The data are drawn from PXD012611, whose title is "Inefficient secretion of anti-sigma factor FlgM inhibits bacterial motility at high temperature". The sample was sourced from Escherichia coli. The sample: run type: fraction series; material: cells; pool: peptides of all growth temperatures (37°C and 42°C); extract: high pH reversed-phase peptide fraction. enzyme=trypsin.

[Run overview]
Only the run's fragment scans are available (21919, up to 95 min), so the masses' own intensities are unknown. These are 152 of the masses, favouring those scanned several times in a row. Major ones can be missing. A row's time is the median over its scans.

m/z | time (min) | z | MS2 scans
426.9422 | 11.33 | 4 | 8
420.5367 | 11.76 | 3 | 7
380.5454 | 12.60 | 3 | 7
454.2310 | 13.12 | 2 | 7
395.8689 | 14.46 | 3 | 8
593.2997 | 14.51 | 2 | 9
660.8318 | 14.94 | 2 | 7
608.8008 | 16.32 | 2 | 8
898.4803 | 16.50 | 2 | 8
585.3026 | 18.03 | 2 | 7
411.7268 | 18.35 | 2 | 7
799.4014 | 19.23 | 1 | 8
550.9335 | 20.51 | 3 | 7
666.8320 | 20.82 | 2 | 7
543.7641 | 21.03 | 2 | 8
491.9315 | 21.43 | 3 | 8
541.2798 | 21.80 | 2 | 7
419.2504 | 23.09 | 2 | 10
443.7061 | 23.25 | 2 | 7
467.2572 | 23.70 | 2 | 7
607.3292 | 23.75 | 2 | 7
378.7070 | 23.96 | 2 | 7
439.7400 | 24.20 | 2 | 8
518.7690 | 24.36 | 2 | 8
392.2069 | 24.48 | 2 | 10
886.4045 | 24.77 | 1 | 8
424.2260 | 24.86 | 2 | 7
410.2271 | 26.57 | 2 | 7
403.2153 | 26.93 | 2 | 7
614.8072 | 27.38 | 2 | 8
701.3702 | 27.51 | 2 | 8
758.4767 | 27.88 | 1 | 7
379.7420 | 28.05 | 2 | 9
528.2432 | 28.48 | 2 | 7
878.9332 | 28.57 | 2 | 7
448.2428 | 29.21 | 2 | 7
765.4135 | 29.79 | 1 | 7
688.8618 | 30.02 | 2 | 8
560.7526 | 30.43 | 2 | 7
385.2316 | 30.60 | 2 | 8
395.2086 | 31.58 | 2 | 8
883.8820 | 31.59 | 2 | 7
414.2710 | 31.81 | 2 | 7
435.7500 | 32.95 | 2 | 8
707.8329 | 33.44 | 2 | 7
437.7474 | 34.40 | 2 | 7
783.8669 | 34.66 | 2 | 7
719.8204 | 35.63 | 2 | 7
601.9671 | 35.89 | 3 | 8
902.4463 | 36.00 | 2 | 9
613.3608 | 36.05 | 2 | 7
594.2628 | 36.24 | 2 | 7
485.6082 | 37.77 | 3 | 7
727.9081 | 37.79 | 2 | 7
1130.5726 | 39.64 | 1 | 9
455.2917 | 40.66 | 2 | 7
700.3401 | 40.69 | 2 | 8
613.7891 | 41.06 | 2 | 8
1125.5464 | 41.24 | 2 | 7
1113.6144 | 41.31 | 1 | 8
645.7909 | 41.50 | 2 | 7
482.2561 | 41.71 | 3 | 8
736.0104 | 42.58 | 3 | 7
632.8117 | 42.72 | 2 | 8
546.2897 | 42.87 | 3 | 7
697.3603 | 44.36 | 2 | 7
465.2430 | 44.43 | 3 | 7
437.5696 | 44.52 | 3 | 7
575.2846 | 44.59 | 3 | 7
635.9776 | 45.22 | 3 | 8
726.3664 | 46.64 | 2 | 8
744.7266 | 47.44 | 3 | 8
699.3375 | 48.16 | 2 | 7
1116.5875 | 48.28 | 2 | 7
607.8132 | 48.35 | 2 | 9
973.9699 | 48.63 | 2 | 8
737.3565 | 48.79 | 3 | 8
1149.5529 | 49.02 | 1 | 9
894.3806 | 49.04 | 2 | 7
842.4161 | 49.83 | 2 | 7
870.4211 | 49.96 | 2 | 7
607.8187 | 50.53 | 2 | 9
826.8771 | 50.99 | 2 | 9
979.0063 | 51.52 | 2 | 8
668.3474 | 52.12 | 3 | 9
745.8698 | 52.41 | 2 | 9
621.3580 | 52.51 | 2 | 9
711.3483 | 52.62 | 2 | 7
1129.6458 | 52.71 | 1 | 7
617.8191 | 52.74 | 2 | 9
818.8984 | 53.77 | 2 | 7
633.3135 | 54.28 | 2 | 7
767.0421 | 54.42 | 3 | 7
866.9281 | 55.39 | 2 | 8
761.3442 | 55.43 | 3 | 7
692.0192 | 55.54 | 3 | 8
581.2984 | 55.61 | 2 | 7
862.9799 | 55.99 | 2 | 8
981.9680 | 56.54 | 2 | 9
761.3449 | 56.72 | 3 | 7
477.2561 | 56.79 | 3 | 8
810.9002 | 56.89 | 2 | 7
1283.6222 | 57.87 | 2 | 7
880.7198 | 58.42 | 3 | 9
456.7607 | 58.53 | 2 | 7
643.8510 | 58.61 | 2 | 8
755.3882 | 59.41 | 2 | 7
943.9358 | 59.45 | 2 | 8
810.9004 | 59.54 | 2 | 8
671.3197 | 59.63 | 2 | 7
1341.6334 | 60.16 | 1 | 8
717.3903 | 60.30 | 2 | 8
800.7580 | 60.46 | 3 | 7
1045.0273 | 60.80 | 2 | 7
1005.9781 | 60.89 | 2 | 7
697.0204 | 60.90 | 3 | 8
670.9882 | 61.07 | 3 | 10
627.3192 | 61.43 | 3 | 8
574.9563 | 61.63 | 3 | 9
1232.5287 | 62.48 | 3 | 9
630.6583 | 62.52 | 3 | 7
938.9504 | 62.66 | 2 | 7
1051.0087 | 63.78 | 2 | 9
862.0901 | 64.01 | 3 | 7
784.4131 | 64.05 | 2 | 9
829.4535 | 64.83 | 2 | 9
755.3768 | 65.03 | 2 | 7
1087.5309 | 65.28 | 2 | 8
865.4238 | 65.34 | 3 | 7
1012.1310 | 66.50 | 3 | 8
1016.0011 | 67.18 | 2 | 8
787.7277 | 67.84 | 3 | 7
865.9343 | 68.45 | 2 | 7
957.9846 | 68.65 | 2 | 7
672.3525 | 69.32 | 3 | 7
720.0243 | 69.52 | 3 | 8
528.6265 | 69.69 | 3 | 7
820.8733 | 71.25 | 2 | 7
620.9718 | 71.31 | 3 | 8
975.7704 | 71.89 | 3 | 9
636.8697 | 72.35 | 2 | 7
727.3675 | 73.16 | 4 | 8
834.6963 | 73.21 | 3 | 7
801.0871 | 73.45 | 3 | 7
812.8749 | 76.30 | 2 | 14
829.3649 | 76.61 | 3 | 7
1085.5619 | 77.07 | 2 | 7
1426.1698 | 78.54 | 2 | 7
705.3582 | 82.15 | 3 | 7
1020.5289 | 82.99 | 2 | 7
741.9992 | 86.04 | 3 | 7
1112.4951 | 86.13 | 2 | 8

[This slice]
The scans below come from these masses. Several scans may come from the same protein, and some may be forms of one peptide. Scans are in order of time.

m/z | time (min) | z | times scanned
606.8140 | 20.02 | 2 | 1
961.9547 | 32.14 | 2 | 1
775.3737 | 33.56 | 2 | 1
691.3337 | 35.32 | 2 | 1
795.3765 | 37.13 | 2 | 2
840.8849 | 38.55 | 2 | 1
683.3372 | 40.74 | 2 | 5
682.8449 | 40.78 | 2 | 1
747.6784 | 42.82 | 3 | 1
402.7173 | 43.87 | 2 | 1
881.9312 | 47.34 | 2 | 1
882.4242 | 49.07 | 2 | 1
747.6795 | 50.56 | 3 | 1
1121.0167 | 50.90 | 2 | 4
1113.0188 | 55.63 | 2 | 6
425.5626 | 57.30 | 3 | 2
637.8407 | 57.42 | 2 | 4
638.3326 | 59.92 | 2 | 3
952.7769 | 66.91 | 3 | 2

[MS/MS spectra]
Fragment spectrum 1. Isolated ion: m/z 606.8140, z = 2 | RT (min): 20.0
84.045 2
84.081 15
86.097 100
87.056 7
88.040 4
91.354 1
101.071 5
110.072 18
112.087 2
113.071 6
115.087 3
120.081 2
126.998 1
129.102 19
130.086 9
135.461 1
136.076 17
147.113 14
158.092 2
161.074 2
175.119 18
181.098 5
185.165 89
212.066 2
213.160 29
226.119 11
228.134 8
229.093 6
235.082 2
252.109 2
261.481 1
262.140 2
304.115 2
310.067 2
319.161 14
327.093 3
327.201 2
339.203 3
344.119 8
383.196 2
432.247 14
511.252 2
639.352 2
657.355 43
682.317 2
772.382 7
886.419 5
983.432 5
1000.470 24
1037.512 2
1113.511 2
Peaks accounted for: Imm-L/I at 86.10, a2 at 185.17, y6 at 657.36, b2 at 213.16, y9 at 1000.47, y1-18 at 129.10, Imm-K-17 at 84.08, y1 at 147.11, y3 at 319.16, y4 at 432.25, int PQ at 226.12, y1-17 at 130.09, int IN at 228.13, int NND at 344.12, y7 at 772.38, Imm-N at 87.06, int NN at 229.09, y8 at 886.42, y9-17 at 983.43, Imm-Q at 101.07, Imm-D at 88.04, int PQI at 339.20, Imm-Q-17 at 84.05, int PQIGD at 511.25, y6-18 at 639.35, y2 at 262.14, b3 at 327.20
Likeliest peptide: VINNDPQIGDK
Confidence in the match: 99%

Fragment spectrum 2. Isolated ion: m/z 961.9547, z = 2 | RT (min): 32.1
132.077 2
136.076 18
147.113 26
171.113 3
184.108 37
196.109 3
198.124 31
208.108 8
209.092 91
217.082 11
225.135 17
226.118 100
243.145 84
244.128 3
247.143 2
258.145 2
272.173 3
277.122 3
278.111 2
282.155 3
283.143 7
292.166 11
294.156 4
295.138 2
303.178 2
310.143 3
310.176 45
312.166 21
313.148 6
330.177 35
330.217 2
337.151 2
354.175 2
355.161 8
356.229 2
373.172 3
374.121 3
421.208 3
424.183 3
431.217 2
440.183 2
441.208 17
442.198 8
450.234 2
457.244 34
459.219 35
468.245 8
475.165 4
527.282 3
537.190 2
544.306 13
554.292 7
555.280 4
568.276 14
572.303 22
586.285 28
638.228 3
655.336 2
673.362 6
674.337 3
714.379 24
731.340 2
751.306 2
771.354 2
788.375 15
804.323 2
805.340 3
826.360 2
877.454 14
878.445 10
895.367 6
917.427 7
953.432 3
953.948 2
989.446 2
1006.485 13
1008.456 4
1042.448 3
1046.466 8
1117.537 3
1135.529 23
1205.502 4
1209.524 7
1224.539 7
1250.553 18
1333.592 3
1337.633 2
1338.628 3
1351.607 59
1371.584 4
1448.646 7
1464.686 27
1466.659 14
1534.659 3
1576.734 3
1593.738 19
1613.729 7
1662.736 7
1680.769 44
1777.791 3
Peaks accounted for: b2-17 at 226.12, b2 at 243.15, y10 at 1351.61, y2 at 310.18, y13 at 1680.77, b3 at 330.18, b4 at 459.22, y3 at 457.24, y4 at 586.29, y11 at 1464.69, y1 at 147.11, y5 at 714.38, y8 at 1135.53, b5 at 572.30, b3-18 at 312.17, y12 at 1593.74, y9 at 1250.55, Imm-Y at 136.08, b2-18 at 225.14, b4-18 at 441.21, b7 at 788.38, y8^2 at 568.28, b12 at 1466.66, y6 at 877.45, a5 at 544.31, y7 at 1006.49, int SE at 217.08, y2-18 at 292.17, b4-17 at 442.20, b9 at 1046.47, b10 at 1209.52, b8 at 917.43, b5-18 at 554.29, b13 at 1613.73, b12-18 at 1448.65, y13-18 at 1662.74, b3-17 at 313.15, b5-17 at 555.28, int TDEE at 475.17, int EYK at 421.21, b11 iso1 at 1338.63, precursor-17^2 at 953.43, int DEE at 374.12, y10-18 at 1333.59, b11 at 1337.63, b7-17 at 771.35, y7-17 at 989.45, int KE at 258.15, int EFY at 440.18, b6-18 at 655.34
Likeliest peptide: NKSEITDEEYKEFYK
Confidence in the match: 99%

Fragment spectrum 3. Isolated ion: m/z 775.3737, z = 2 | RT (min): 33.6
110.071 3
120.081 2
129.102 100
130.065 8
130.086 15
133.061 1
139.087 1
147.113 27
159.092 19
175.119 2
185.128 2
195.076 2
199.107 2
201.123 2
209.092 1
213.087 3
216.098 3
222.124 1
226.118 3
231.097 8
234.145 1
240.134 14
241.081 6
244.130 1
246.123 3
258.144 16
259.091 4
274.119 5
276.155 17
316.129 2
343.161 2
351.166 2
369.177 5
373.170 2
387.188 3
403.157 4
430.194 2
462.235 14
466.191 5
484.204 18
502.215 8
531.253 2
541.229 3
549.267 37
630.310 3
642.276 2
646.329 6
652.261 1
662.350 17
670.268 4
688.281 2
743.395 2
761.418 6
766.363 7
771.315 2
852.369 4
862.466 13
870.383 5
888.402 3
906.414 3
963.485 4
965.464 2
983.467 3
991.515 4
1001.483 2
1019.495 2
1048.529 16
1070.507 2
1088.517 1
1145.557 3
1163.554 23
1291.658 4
Peaks accounted for: y1-18 at 129.10, y4 at 549.27, y1 at 147.11, y10 at 1163.55, Imm-W at 159.09, b4-18 at 484.20, y2 at 276.16, y5 at 662.35, y9 at 1048.53, y2-18 at 258.14, y1-17 at 130.09, y3 at 462.24, y7 at 862.47, a2 at 231.10, b4 at 502.22, precursor-18^2 at 766.36, b2-18 at 241.08, y6 at 761.42, y11^2 at 646.33, int SW at 274.12, b8-18 at 870.38, b3-18 at 369.18, y8 at 991.52, b2 at 259.09, y11 at 1291.66, b6-18 at 670.27, int SW-28 at 246.12, b9-18 at 983.47, b3 at 387.19, b5-18 at 541.23, b8 at 888.40, y10-18 at 1145.56, int WE at 316.13, b6 at 688.28, b7-18 at 771.32, b9 at 1001.48, y4-18 at 531.25, int EKDG at 430.19, b10-18 at 1070.51, int TV at 201.12, int EKD at 373.17, b10 at 1088.52, int KD at 244.13
Likeliest peptide: EEKDGETVISWEK
Confidence in the match: 99%

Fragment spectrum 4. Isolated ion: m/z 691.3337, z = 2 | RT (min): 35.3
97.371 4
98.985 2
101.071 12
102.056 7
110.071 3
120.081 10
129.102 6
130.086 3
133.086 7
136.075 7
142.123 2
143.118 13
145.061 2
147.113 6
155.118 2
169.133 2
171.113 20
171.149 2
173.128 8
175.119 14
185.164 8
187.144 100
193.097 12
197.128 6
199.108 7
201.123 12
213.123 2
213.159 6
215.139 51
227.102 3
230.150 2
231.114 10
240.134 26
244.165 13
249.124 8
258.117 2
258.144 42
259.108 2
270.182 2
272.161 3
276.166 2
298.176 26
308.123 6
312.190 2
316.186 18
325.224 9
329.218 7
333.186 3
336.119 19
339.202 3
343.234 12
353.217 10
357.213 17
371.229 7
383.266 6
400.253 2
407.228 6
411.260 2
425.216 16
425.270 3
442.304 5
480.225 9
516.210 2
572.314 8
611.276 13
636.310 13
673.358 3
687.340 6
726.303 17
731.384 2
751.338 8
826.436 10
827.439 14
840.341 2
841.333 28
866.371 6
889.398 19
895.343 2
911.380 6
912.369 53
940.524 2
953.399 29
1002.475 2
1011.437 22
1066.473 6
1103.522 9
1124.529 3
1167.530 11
Peaks accounted for: a2 at 187.14, b2 at 215.14, y9 at 953.40, b3-18 at 298.18, y9-64 at 889.40, b3 at 316.19, y1 at 175.12, y6 at 636.31, y11 at 1167.53, y4 at 480.23, y7 at 751.34, y6-64 at 572.31, y7-64 at 687.34, b2-18 at 197.13, y10 at 1066.47, y8 at 866.37, b4-18 at 411.26, y2 at 276.17
Likeliest peptide: TLTISDN(deam)GVGM(ox)TR
Confidence in the match: 99%

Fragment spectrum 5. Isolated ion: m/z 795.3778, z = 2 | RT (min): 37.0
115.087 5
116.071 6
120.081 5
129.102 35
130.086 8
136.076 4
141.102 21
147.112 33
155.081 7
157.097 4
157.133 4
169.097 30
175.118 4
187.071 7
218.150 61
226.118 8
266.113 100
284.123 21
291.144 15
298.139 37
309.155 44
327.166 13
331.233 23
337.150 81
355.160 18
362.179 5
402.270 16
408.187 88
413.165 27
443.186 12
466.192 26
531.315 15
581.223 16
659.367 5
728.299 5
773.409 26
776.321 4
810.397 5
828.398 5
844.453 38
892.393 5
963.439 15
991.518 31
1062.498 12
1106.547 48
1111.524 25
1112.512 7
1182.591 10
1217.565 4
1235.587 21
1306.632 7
Peaks accounted for: b3-18 at 266.11, b4-18 at 337.15, y2 at 218.15, y10 at 1106.55, y8 at 844.45, int PAE at 298.14, y1-18 at 129.10, y1 at 147.11, y9 at 991.52, int PA at 169.10, int PAED at 413.17, b5-18 at 466.19, y7 at 773.41, y3 at 331.23, y11 at 1235.59, b3 at 284.12, int PA-28 at 141.10, b4 at 355.16, b6-18 at 581.22, y4 at 402.27, y5 at 531.32, a4 at 327.17, int ANQE at 443.19, y1-17 at 130.09, int GPA at 226.12, y12 at 1306.63, b2 at 187.07, int GP at 155.08, y6 at 659.37, Imm-F at 120.08, y11-18 at 1217.57
Likeliest peptide: EGPAEDFANQEAIAK
Confidence in the match: 99%

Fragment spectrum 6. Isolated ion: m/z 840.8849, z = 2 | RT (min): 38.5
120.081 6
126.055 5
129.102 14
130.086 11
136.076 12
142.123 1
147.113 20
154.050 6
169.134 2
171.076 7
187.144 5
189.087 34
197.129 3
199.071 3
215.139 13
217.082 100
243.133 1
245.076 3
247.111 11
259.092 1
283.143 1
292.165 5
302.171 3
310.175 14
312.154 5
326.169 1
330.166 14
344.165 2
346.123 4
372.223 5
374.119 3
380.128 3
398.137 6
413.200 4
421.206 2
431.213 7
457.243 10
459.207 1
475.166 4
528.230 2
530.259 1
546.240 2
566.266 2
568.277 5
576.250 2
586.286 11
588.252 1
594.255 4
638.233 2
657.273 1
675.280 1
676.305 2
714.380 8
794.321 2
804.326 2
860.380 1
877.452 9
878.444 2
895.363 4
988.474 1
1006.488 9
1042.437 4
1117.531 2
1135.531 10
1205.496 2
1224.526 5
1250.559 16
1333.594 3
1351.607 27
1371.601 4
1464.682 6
Relative to scan 2, the neutral mass is about 242.14 Da lighter. Shared peaks include scan 2's y4, y5, y6, y7, y8, y9, y10 and y11. Moved by the same mass: that scan's b4 to 217.08 (b2 here), b5 to 330.17 (b3 here), b7 to 546.24 (b5 here), b8 to 675.28 (b6 here), b9 to 804.33 (b7 here).
Peaks accounted for: b2 at 217.08, a2 at 189.09, y10 at 1351.61, y1 at 147.11, y9 at 1250.56, y2 at 310.18, b3 at 330.17, y1-18 at 129.10, int IT at 215.14, Imm-Y at 136.08, y1-17 at 130.09, y4 at 586.29, y8 at 1135.53, y3 at 457.24, y6 at 877.45, y7 at 1006.49, y5 at 714.38, b4 at 431.21, Imm-F at 120.08, y11 at 1464.68, y4-18 at 568.28, int IT-28 at 187.14, b10 at 1224.53, b3-18 at 312.15, y2-18 at 292.17, int TDEE at 475.17, int TDE at 346.12, b4-18 at 413.20, b11 at 1371.60, int DEE at 374.12, int IT-18 at 197.13, a3 at 302.17, b2-18 at 199.07, int DE at 245.08, y10-18 at 1333.59, b5 at 546.24, b7 at 804.33, int EYK at 421.21, b5-18 at 528.23, y10^2 at 676.31, int EI at 243.13, b6-18 at 657.27, int EE at 259.09, b6 at 675.28, int EITD at 459.21, y7-18 at 988.47
Likeliest peptide: SEITDEEYKEFYK
Confidence in the match: 99%

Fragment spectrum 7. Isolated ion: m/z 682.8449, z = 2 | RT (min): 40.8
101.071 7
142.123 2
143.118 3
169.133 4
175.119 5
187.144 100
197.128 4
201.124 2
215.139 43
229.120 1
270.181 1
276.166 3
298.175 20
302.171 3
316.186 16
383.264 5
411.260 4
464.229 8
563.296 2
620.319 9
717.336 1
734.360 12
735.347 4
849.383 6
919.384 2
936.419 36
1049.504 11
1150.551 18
Compared with scan 4, this peptide measures about 16.98 Da lighter. The peaks in common include that scan's b2, b3, y1 and y2. Moved by the same mass: that scan's y7 to 734.36, y8 to 849.38, y9 to 936.42, y10 to 1049.50, y11 to 1150.55.
Peaks accounted for: a2 at 187.14, b2 at 215.14, y9 at 936.42, b3-18 at 298.18, y11 at 1150.55, b3 at 316.19, y7 at 734.36, y10 at 1049.50, y6 at 620.32, y4 at 464.23, y8 at 849.38, y1 at 175.12, b4-18 at 411.26, b2-18 at 197.13, int TIS at 302.17, y2 at 276.17, int IS at 201.12, y5 at 563.30, y9-17 at 919.38, y7-17 at 717.34
Likeliest peptide: TLTISDNGVGMTR
Confidence in the match: 99%

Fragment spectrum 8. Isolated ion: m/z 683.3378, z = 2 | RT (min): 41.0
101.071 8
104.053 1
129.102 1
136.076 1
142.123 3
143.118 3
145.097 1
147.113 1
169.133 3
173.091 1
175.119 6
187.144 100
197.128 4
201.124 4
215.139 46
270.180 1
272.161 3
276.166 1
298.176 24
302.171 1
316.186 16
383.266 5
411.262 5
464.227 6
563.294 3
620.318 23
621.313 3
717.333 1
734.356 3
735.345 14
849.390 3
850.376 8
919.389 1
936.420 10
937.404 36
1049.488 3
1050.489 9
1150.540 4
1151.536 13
Against scan 7, this peptide measures about 0.99 Da heavier. Recurring here: scan 7's b2, b3, y1, y2, y4, y5 and y6. Moved by the same mass: scan 7's y7 to 735.35, y8 to 850.38, y9 to 937.40, y10 to 1050.49, y11 to 1151.54.
Peaks accounted for: a2 at 187.14, b2 at 215.14, y9 at 937.40, b3-18 at 298.18, y6 at 620.32, b3 at 316.19, y7 at 735.35, y11 at 1151.54, y10 at 1050.49, y8 at 850.38, y4 at 464.23, y1 at 175.12, b4-18 at 411.26, int IS at 201.12, b2-18 at 197.13, y5 at 563.29, Imm-M at 104.05, y2 at 276.17, int TIS at 302.17, y9-18 at 919.39, y7-18 at 717.33
Likeliest peptide: TLTISDN(deam)GVGMTR
Confidence in the match: 98%

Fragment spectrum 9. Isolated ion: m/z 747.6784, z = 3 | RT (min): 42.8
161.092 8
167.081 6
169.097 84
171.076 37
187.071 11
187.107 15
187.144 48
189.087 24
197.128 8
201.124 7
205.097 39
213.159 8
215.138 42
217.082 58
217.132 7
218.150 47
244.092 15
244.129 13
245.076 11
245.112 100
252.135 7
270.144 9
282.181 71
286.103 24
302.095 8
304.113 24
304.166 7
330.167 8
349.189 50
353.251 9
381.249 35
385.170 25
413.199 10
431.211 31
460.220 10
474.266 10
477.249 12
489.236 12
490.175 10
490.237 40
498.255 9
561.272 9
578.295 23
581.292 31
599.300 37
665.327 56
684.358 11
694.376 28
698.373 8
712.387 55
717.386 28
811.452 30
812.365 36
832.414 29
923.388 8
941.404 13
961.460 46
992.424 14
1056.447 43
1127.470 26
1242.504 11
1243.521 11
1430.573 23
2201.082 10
Peaks accounted for: int PA at 169.10, int PAI at 282.18, int TD at 217.08, y6 at 665.33, b7 at 712.39, y3 at 349.19, a2 at 187.14, y2 at 218.15, b2 at 215.14, b6 at 599.30, int ST-18 at 171.08, y7 at 812.37, int PAIV at 381.25, b4 at 431.21, b6-18 at 581.29, b8 at 811.45, b7-18 at 694.38, y10 at 1127.47, int DTPA at 385.17, int STD at 304.11, int ST at 189.09, int STD-18 at 286.10, y13 at 1430.57, y5 at 578.30, int VS at 187.11, y8 at 941.40, y4 at 477.25, int DA at 187.07, int DE at 245.08, y11 at 1242.50, y4-17 at 460.22, b4-18 at 413.20, int TPA at 270.14, y5-17 at 561.27, b3 at 330.17, y8-18 at 923.39, int ST-28 at 161.09, b2-18 at 197.13, int IV at 213.16, y2-17 at 201.12, int TPA-18 at 252.14
Likeliest peptide: LTDTPAIVSTDADEM(ox)STQMAK
Confidence in the match: 99%

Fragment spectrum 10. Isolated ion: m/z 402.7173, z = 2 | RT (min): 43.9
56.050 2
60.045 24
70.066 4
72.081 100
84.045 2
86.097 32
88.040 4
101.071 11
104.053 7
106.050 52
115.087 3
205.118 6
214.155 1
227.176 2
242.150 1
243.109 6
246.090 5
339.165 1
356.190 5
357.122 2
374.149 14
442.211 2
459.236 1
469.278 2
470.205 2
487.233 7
Peaks accounted for: Imm-V at 72.08, y1 at 106.05, Imm-L/I at 86.10, Imm-S at 60.05, b3 at 374.15, Imm-Q at 101.07, Imm-M at 104.05, b4 at 487.23, y2 at 205.12, int NQ at 243.11, b2 at 246.09, int NQL at 356.19, y1-18 at 88.04, b4-17 at 470.21, int NQLL at 469.28, int LL at 227.18, Imm-Q-17 at 84.05, b3-17 at 357.12, int QL at 242.15, a4 at 459.24, int QL-28 at 214.16
Likeliest peptide: MNQLLVS
Confidence in the match: 99%

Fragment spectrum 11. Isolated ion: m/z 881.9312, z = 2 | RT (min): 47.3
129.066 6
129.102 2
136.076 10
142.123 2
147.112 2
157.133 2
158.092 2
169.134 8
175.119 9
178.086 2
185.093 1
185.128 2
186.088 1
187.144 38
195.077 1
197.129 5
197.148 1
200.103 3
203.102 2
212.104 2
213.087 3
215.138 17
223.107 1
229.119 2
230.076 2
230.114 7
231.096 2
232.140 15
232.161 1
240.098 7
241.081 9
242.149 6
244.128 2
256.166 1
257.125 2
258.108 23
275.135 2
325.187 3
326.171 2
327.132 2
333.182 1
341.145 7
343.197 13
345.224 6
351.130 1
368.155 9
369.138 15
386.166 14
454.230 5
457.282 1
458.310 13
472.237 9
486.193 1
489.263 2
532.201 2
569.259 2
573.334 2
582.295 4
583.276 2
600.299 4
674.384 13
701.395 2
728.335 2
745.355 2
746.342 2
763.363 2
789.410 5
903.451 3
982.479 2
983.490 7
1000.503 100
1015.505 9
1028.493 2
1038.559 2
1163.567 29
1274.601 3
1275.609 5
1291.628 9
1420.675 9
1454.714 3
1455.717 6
Peaks accounted for: y9 at 1000.50, a2 at 187.14, y10 at 1163.57, int QE at 258.11, b2 at 215.14, y2 at 232.14, int QEQ at 386.17, b3 at 343.20, y6 at 674.38, y4 at 458.31, Imm-Y at 136.08, y12 at 1420.68, b4 at 472.24, y11 at 1291.63, int QEQ-18 at 368.16, y1 at 175.12, int QE-18 at 240.10, int QE-28 at 230.11, y3 at 345.22, int LQ at 242.15, b4-18 at 454.23, b2-18 at 197.13, y7 at 789.41, b5 at 600.30, y8 at 903.45, b3-18 at 325.19, y11-17 at 1274.60, b3-17 at 326.17, b5-17 at 583.28, b6 at 763.36, int ND at 230.08, y5 at 573.33, b6-18 at 745.36, b6-17 at 746.34, int PN at 212.10, int DL at 229.12, y1-17 at 158.09, int PND at 327.13
Likeliest peptide: TLQEQYPNDTDLLGR
Confidence in the match: 99%

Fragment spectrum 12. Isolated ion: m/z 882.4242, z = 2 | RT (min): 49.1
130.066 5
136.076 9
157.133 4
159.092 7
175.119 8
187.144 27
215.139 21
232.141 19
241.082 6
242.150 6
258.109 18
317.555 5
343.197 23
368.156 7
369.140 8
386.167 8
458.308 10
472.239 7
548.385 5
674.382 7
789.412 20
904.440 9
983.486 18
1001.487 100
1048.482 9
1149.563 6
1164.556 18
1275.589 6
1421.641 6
Compared with scan 11, the neutral mass is about 0.99 Da heavier. The peaks in common include that scan's b2, b3, b4, y1, y2, y4, y6 and y7. Moved by the same mass: that scan's y8 to 904.44, y9 to 1001.49, y10 to 1164.56, y12 to 1421.64.
Peaks accounted for: y9 at 1001.49, a2 at 187.14, b3 at 343.20, b2 at 215.14, y7 at 789.41, y2 at 232.14, y10 at 1164.56, int QE at 258.11, y9-18 at 983.49, y4 at 458.31, y8 at 904.44, Imm-Y at 136.08, int QEQ at 386.17, y1 at 175.12, int QEQ-18 at 368.16, y6 at 674.38, b4 at 472.24, y12 at 1421.64, int LQ at 242.15, y11-17 at 1275.59
Likeliest peptide: TLQEQYPN(deam)DTDLLGR
Confidence in the match: 99%

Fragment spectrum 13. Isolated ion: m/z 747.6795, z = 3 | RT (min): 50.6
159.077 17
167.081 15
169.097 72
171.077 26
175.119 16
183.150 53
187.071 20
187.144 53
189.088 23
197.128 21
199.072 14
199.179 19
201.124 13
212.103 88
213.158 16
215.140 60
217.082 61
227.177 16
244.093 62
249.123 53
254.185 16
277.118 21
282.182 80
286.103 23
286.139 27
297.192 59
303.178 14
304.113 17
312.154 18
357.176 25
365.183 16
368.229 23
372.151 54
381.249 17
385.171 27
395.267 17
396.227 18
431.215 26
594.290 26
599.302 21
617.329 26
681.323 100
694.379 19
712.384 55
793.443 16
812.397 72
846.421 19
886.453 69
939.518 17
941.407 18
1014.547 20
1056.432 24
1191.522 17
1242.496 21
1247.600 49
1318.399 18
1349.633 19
Same precursor as scan 9, but 8 min later. A modification may sit on another residue here, which would move the fragments between the two sites. Recurring here: scan 9's b2, b4, b6, b7, y8 and y11.
Peaks accounted for: y6 at 681.32, int PAI at 282.18, b2 at 215.14, b7 at 712.38, a2 at 187.14, int DTPA at 385.17, b4 at 431.22, y5 at 594.29, y6-64 at 617.33, y9 at 1056.43, int STD-18 at 286.10, b6 at 599.30, y11 at 1242.50, b2-18 at 197.13, b7-18 at 694.38, y8 at 941.41, b3-18 at 312.15, int STD at 304.11, int PAIV at 381.25, y3 at 365.18, b8-18 at 793.44, y2-17 at 201.12
Likeliest peptide: LTDTPAIVSTDADEMSTQM(ox)AK
Confidence in the match: 99%

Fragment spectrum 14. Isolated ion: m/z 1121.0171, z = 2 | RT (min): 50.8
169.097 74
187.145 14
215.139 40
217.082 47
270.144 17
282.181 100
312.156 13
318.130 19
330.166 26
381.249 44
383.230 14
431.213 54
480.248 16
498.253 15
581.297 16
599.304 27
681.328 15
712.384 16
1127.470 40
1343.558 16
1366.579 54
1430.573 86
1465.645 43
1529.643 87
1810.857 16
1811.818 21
The same neutral mass as scan 13, at another charge and at about the same time. Shared peaks include scan 13's b2, b4, b6, b7 and y6.
Peaks accounted for: int PAI at 282.18, y14 at 1529.64, y13 at 1430.57, int PA at 169.10, y13-64 at 1366.58, b4 at 431.21, int TD at 217.08, int PAIV at 381.25, y14-64 at 1465.65, b2 at 215.14, y10 at 1127.47, b6 at 599.30, b3 at 330.17, int TDT at 318.13, int TPA at 270.14, b7 at 712.38, y12 at 1343.56, b6-18 at 581.30, y6 at 681.33, a2 at 187.15, int TPAI at 383.23, b3-18 at 312.16
Likeliest peptide: LTDTPAIVSTDADEMSTQM(ox)AK
Confidence in the match: 85%
Could also be: LTDTPAIVSTDADEM(ox)STQMAK (prob. 5%)

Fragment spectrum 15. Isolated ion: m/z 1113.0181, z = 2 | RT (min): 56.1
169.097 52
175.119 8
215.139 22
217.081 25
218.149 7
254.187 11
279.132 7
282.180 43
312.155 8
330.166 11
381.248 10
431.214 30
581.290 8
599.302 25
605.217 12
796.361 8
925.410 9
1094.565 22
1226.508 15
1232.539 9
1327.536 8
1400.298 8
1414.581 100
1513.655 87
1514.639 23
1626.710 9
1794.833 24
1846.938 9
Relative to scan 9, the neutral mass is about 15.99 Da lighter. The peaks in common include that scan's b2, b3, b4, b6 and y2. Shifted by that mass: scan 9's y7 to 796.36, y8 to 925.41, y11 to 1226.51, y13 to 1414.58.
Peaks accounted for: y13 at 1414.58, y14 at 1513.66, int PA at 169.10, int PAI at 282.18, b4 at 431.21, int TD at 217.08, b6 at 599.30, y17 at 1794.83, b2 at 215.14, y11 at 1226.51, b3 at 330.17, int PAIV at 381.25, y15 at 1626.71, y8 at 925.41, y12 at 1327.54, b6-18 at 581.29, y7 at 796.36, b3-18 at 312.16, y2 at 218.15
Likeliest peptide: LTDTPAIVSTDADEMSTQMAK
Confidence in the match: 99%

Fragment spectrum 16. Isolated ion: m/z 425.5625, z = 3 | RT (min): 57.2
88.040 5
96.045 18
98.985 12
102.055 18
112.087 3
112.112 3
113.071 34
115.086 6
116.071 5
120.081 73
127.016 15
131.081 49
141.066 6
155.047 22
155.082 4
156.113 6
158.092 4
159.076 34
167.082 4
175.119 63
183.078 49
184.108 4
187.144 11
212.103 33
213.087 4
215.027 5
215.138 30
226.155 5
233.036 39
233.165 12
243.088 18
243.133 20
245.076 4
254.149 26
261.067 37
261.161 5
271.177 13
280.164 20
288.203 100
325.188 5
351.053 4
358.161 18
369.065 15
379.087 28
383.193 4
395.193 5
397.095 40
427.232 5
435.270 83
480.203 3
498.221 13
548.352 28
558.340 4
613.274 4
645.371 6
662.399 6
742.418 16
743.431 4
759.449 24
Peaks accounted for: y2 at 288.20, y3 at 435.27, Imm-F at 120.08, y1 at 175.12, a2 at 131.08, b2 at 159.08, int PN at 212.10, int TL at 215.14, y4 at 548.35, b3-18 at 254.15, y6 at 759.45, int LE at 243.13, Imm-E at 102.06, int LED at 358.16, y6-17 at 742.42, y2-17 at 271.18, b5-18 at 498.22, int LF-28 at 233.17, int TL-28 at 187.14, y5 at 662.40, b2-18 at 141.07, y5-17 at 645.37, int LF at 261.16, Imm-D at 88.04, int PNL at 325.19, int ED at 245.08, y1-17 at 158.09, b4-18 at 383.19, int PN-28 at 184.11, int DP at 213.09, Imm-R-17 at 112.09
Likeliest peptide: GTLEDPNLFIR
Confidence in the match: 99%

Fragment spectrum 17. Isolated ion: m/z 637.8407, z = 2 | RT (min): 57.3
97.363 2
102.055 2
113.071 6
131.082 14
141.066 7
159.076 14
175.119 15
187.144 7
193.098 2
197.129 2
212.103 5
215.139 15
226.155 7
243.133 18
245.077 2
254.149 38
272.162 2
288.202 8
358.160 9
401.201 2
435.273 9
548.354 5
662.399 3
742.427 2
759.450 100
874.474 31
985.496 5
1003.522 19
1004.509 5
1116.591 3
The same neutral mass as scan 16, at another charge and at about the same time. The peaks in common include that scan's b2, y1, y2, y3, y4, y5 and y6.
Peaks accounted for: y6 at 759.45, b3-18 at 254.15, y7 at 874.47, y8 at 1003.52, int LE at 243.13, y1 at 175.12, int TL at 215.14, b2 at 159.08, a2 at 131.08, int LED at 358.16, y3 at 435.27, y2 at 288.20, int TL-28 at 187.14, b2-18 at 141.07, int PN at 212.10, y8-18 at 985.50, y4 at 548.35, y9 at 1116.59, y5 at 662.40, b4 at 401.20, y6-17 at 742.43, int TL-18 at 197.13, b3 at 272.16, Imm-E at 102.06, int ED at 245.08
Likeliest peptide: GTLEDPNLFIR
Confidence in the match: 99%

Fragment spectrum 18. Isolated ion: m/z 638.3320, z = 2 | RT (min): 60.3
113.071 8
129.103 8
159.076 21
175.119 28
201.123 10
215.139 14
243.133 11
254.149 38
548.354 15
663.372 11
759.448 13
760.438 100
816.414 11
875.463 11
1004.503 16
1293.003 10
Relative to scan 17, this peptide measures about 0.98 Da heavier. Shared peaks include scan 17's b2, y1 and y4. Shifted by that mass: that scan's y5 to 663.37, y6 to 760.44, y7 to 875.46, y8 to 1004.50.
Peaks accounted for: y6 at 760.44, b3-18 at 254.15, y1 at 175.12, b2 at 159.08, y8 at 1004.50, y4 at 548.35, int TL at 215.14, int LE at 243.13, y7 at 875.46, y5 at 663.37
Likeliest peptide: GTLEDPN(deam)LFIR
Confidence in the match: 98%

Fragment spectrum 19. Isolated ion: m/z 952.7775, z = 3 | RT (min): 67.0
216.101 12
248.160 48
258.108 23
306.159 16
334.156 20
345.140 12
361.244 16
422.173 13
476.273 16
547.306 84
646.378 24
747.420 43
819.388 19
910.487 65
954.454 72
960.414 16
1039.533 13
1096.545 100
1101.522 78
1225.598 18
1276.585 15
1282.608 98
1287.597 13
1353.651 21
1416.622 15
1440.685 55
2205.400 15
Peaks accounted for: y10 at 1096.55, y12 at 1282.61, y5 at 547.31, b11 at 1101.52, b10 at 954.45, y8 at 910.49, y14 at 1440.69, y2 at 248.16, y7 at 747.42, y6 at 646.38, int AGE at 258.11, y13 at 1353.65, int FW at 334.16, y11 at 1225.60, int FW-28 at 306.16, y3 at 361.24, y4 at 476.27, b13 at 1416.62, y9 at 1039.53, b12 at 1287.60, int ESAG at 345.14
Likeliest peptide: AAGEKPEN(deam)GVFWESAGEGEYTVADITK
Confidence in the match: 85%

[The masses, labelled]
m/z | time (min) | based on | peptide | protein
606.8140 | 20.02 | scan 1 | VINNDPQIGDK | glgP
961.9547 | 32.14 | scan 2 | NKSEITDEEYKEFYK | htpG
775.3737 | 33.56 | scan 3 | EEKDGETVISWEK | htpG
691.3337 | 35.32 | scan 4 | TLTISDN(deam)GVGM(ox)TR | htpG
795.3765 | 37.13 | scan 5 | EGPAEDFANQEAIAK | htpG
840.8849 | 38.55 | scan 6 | SEITDEEYKEFYK | htpG
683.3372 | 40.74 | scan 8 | TLTISDN(deam)GVGMTR | htpG
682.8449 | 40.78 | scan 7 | TLTISDNGVGMTR | htpG
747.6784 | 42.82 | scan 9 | LTDTPAIVSTDADEM(ox)STQMAK | htpG
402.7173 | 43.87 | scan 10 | MNQLLVS | htpG
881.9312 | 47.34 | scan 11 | TLQEQYPNDTDLLGR | glgP
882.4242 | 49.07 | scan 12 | TLQEQYPN(deam)DTDLLGR | glgP
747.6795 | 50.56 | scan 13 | LTDTPAIVSTDADEMSTQM(ox)AK | htpG
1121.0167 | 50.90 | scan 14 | LTDTPAIVSTDADEMSTQM(ox)AK (site uncertain) | htpG
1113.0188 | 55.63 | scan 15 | LTDTPAIVSTDADEMSTQMAK | htpG
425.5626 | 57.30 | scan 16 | GTLEDPNLFIR | htpG
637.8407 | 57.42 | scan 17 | GTLEDPNLFIR | htpG
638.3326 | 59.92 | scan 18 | GTLEDPN(deam)LFIR | htpG
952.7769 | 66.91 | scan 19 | AAGEKPEN(deam)GVFWESAGEGEYTVADITK | htpG

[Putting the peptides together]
- Scans 1, 11 and 12: 2 peptides of Glycogen phosphorylase (glgP, P0AC86). These scans cover residues 395-409 and 611-621 of its 815 residues.
- Scans 2, 3, 4, 5, 6, 7, 8, 9, 10, 13, 14, 15, 16, 17, 18 and 19: 9 peptides of Chaperone protein HtpG (htpG, P0A6Z5). These scans cover residues 75-87, 143-169, 214-226, 237-251, 384-398, 532-552, 606-616 and 618-624 of its 624 residues.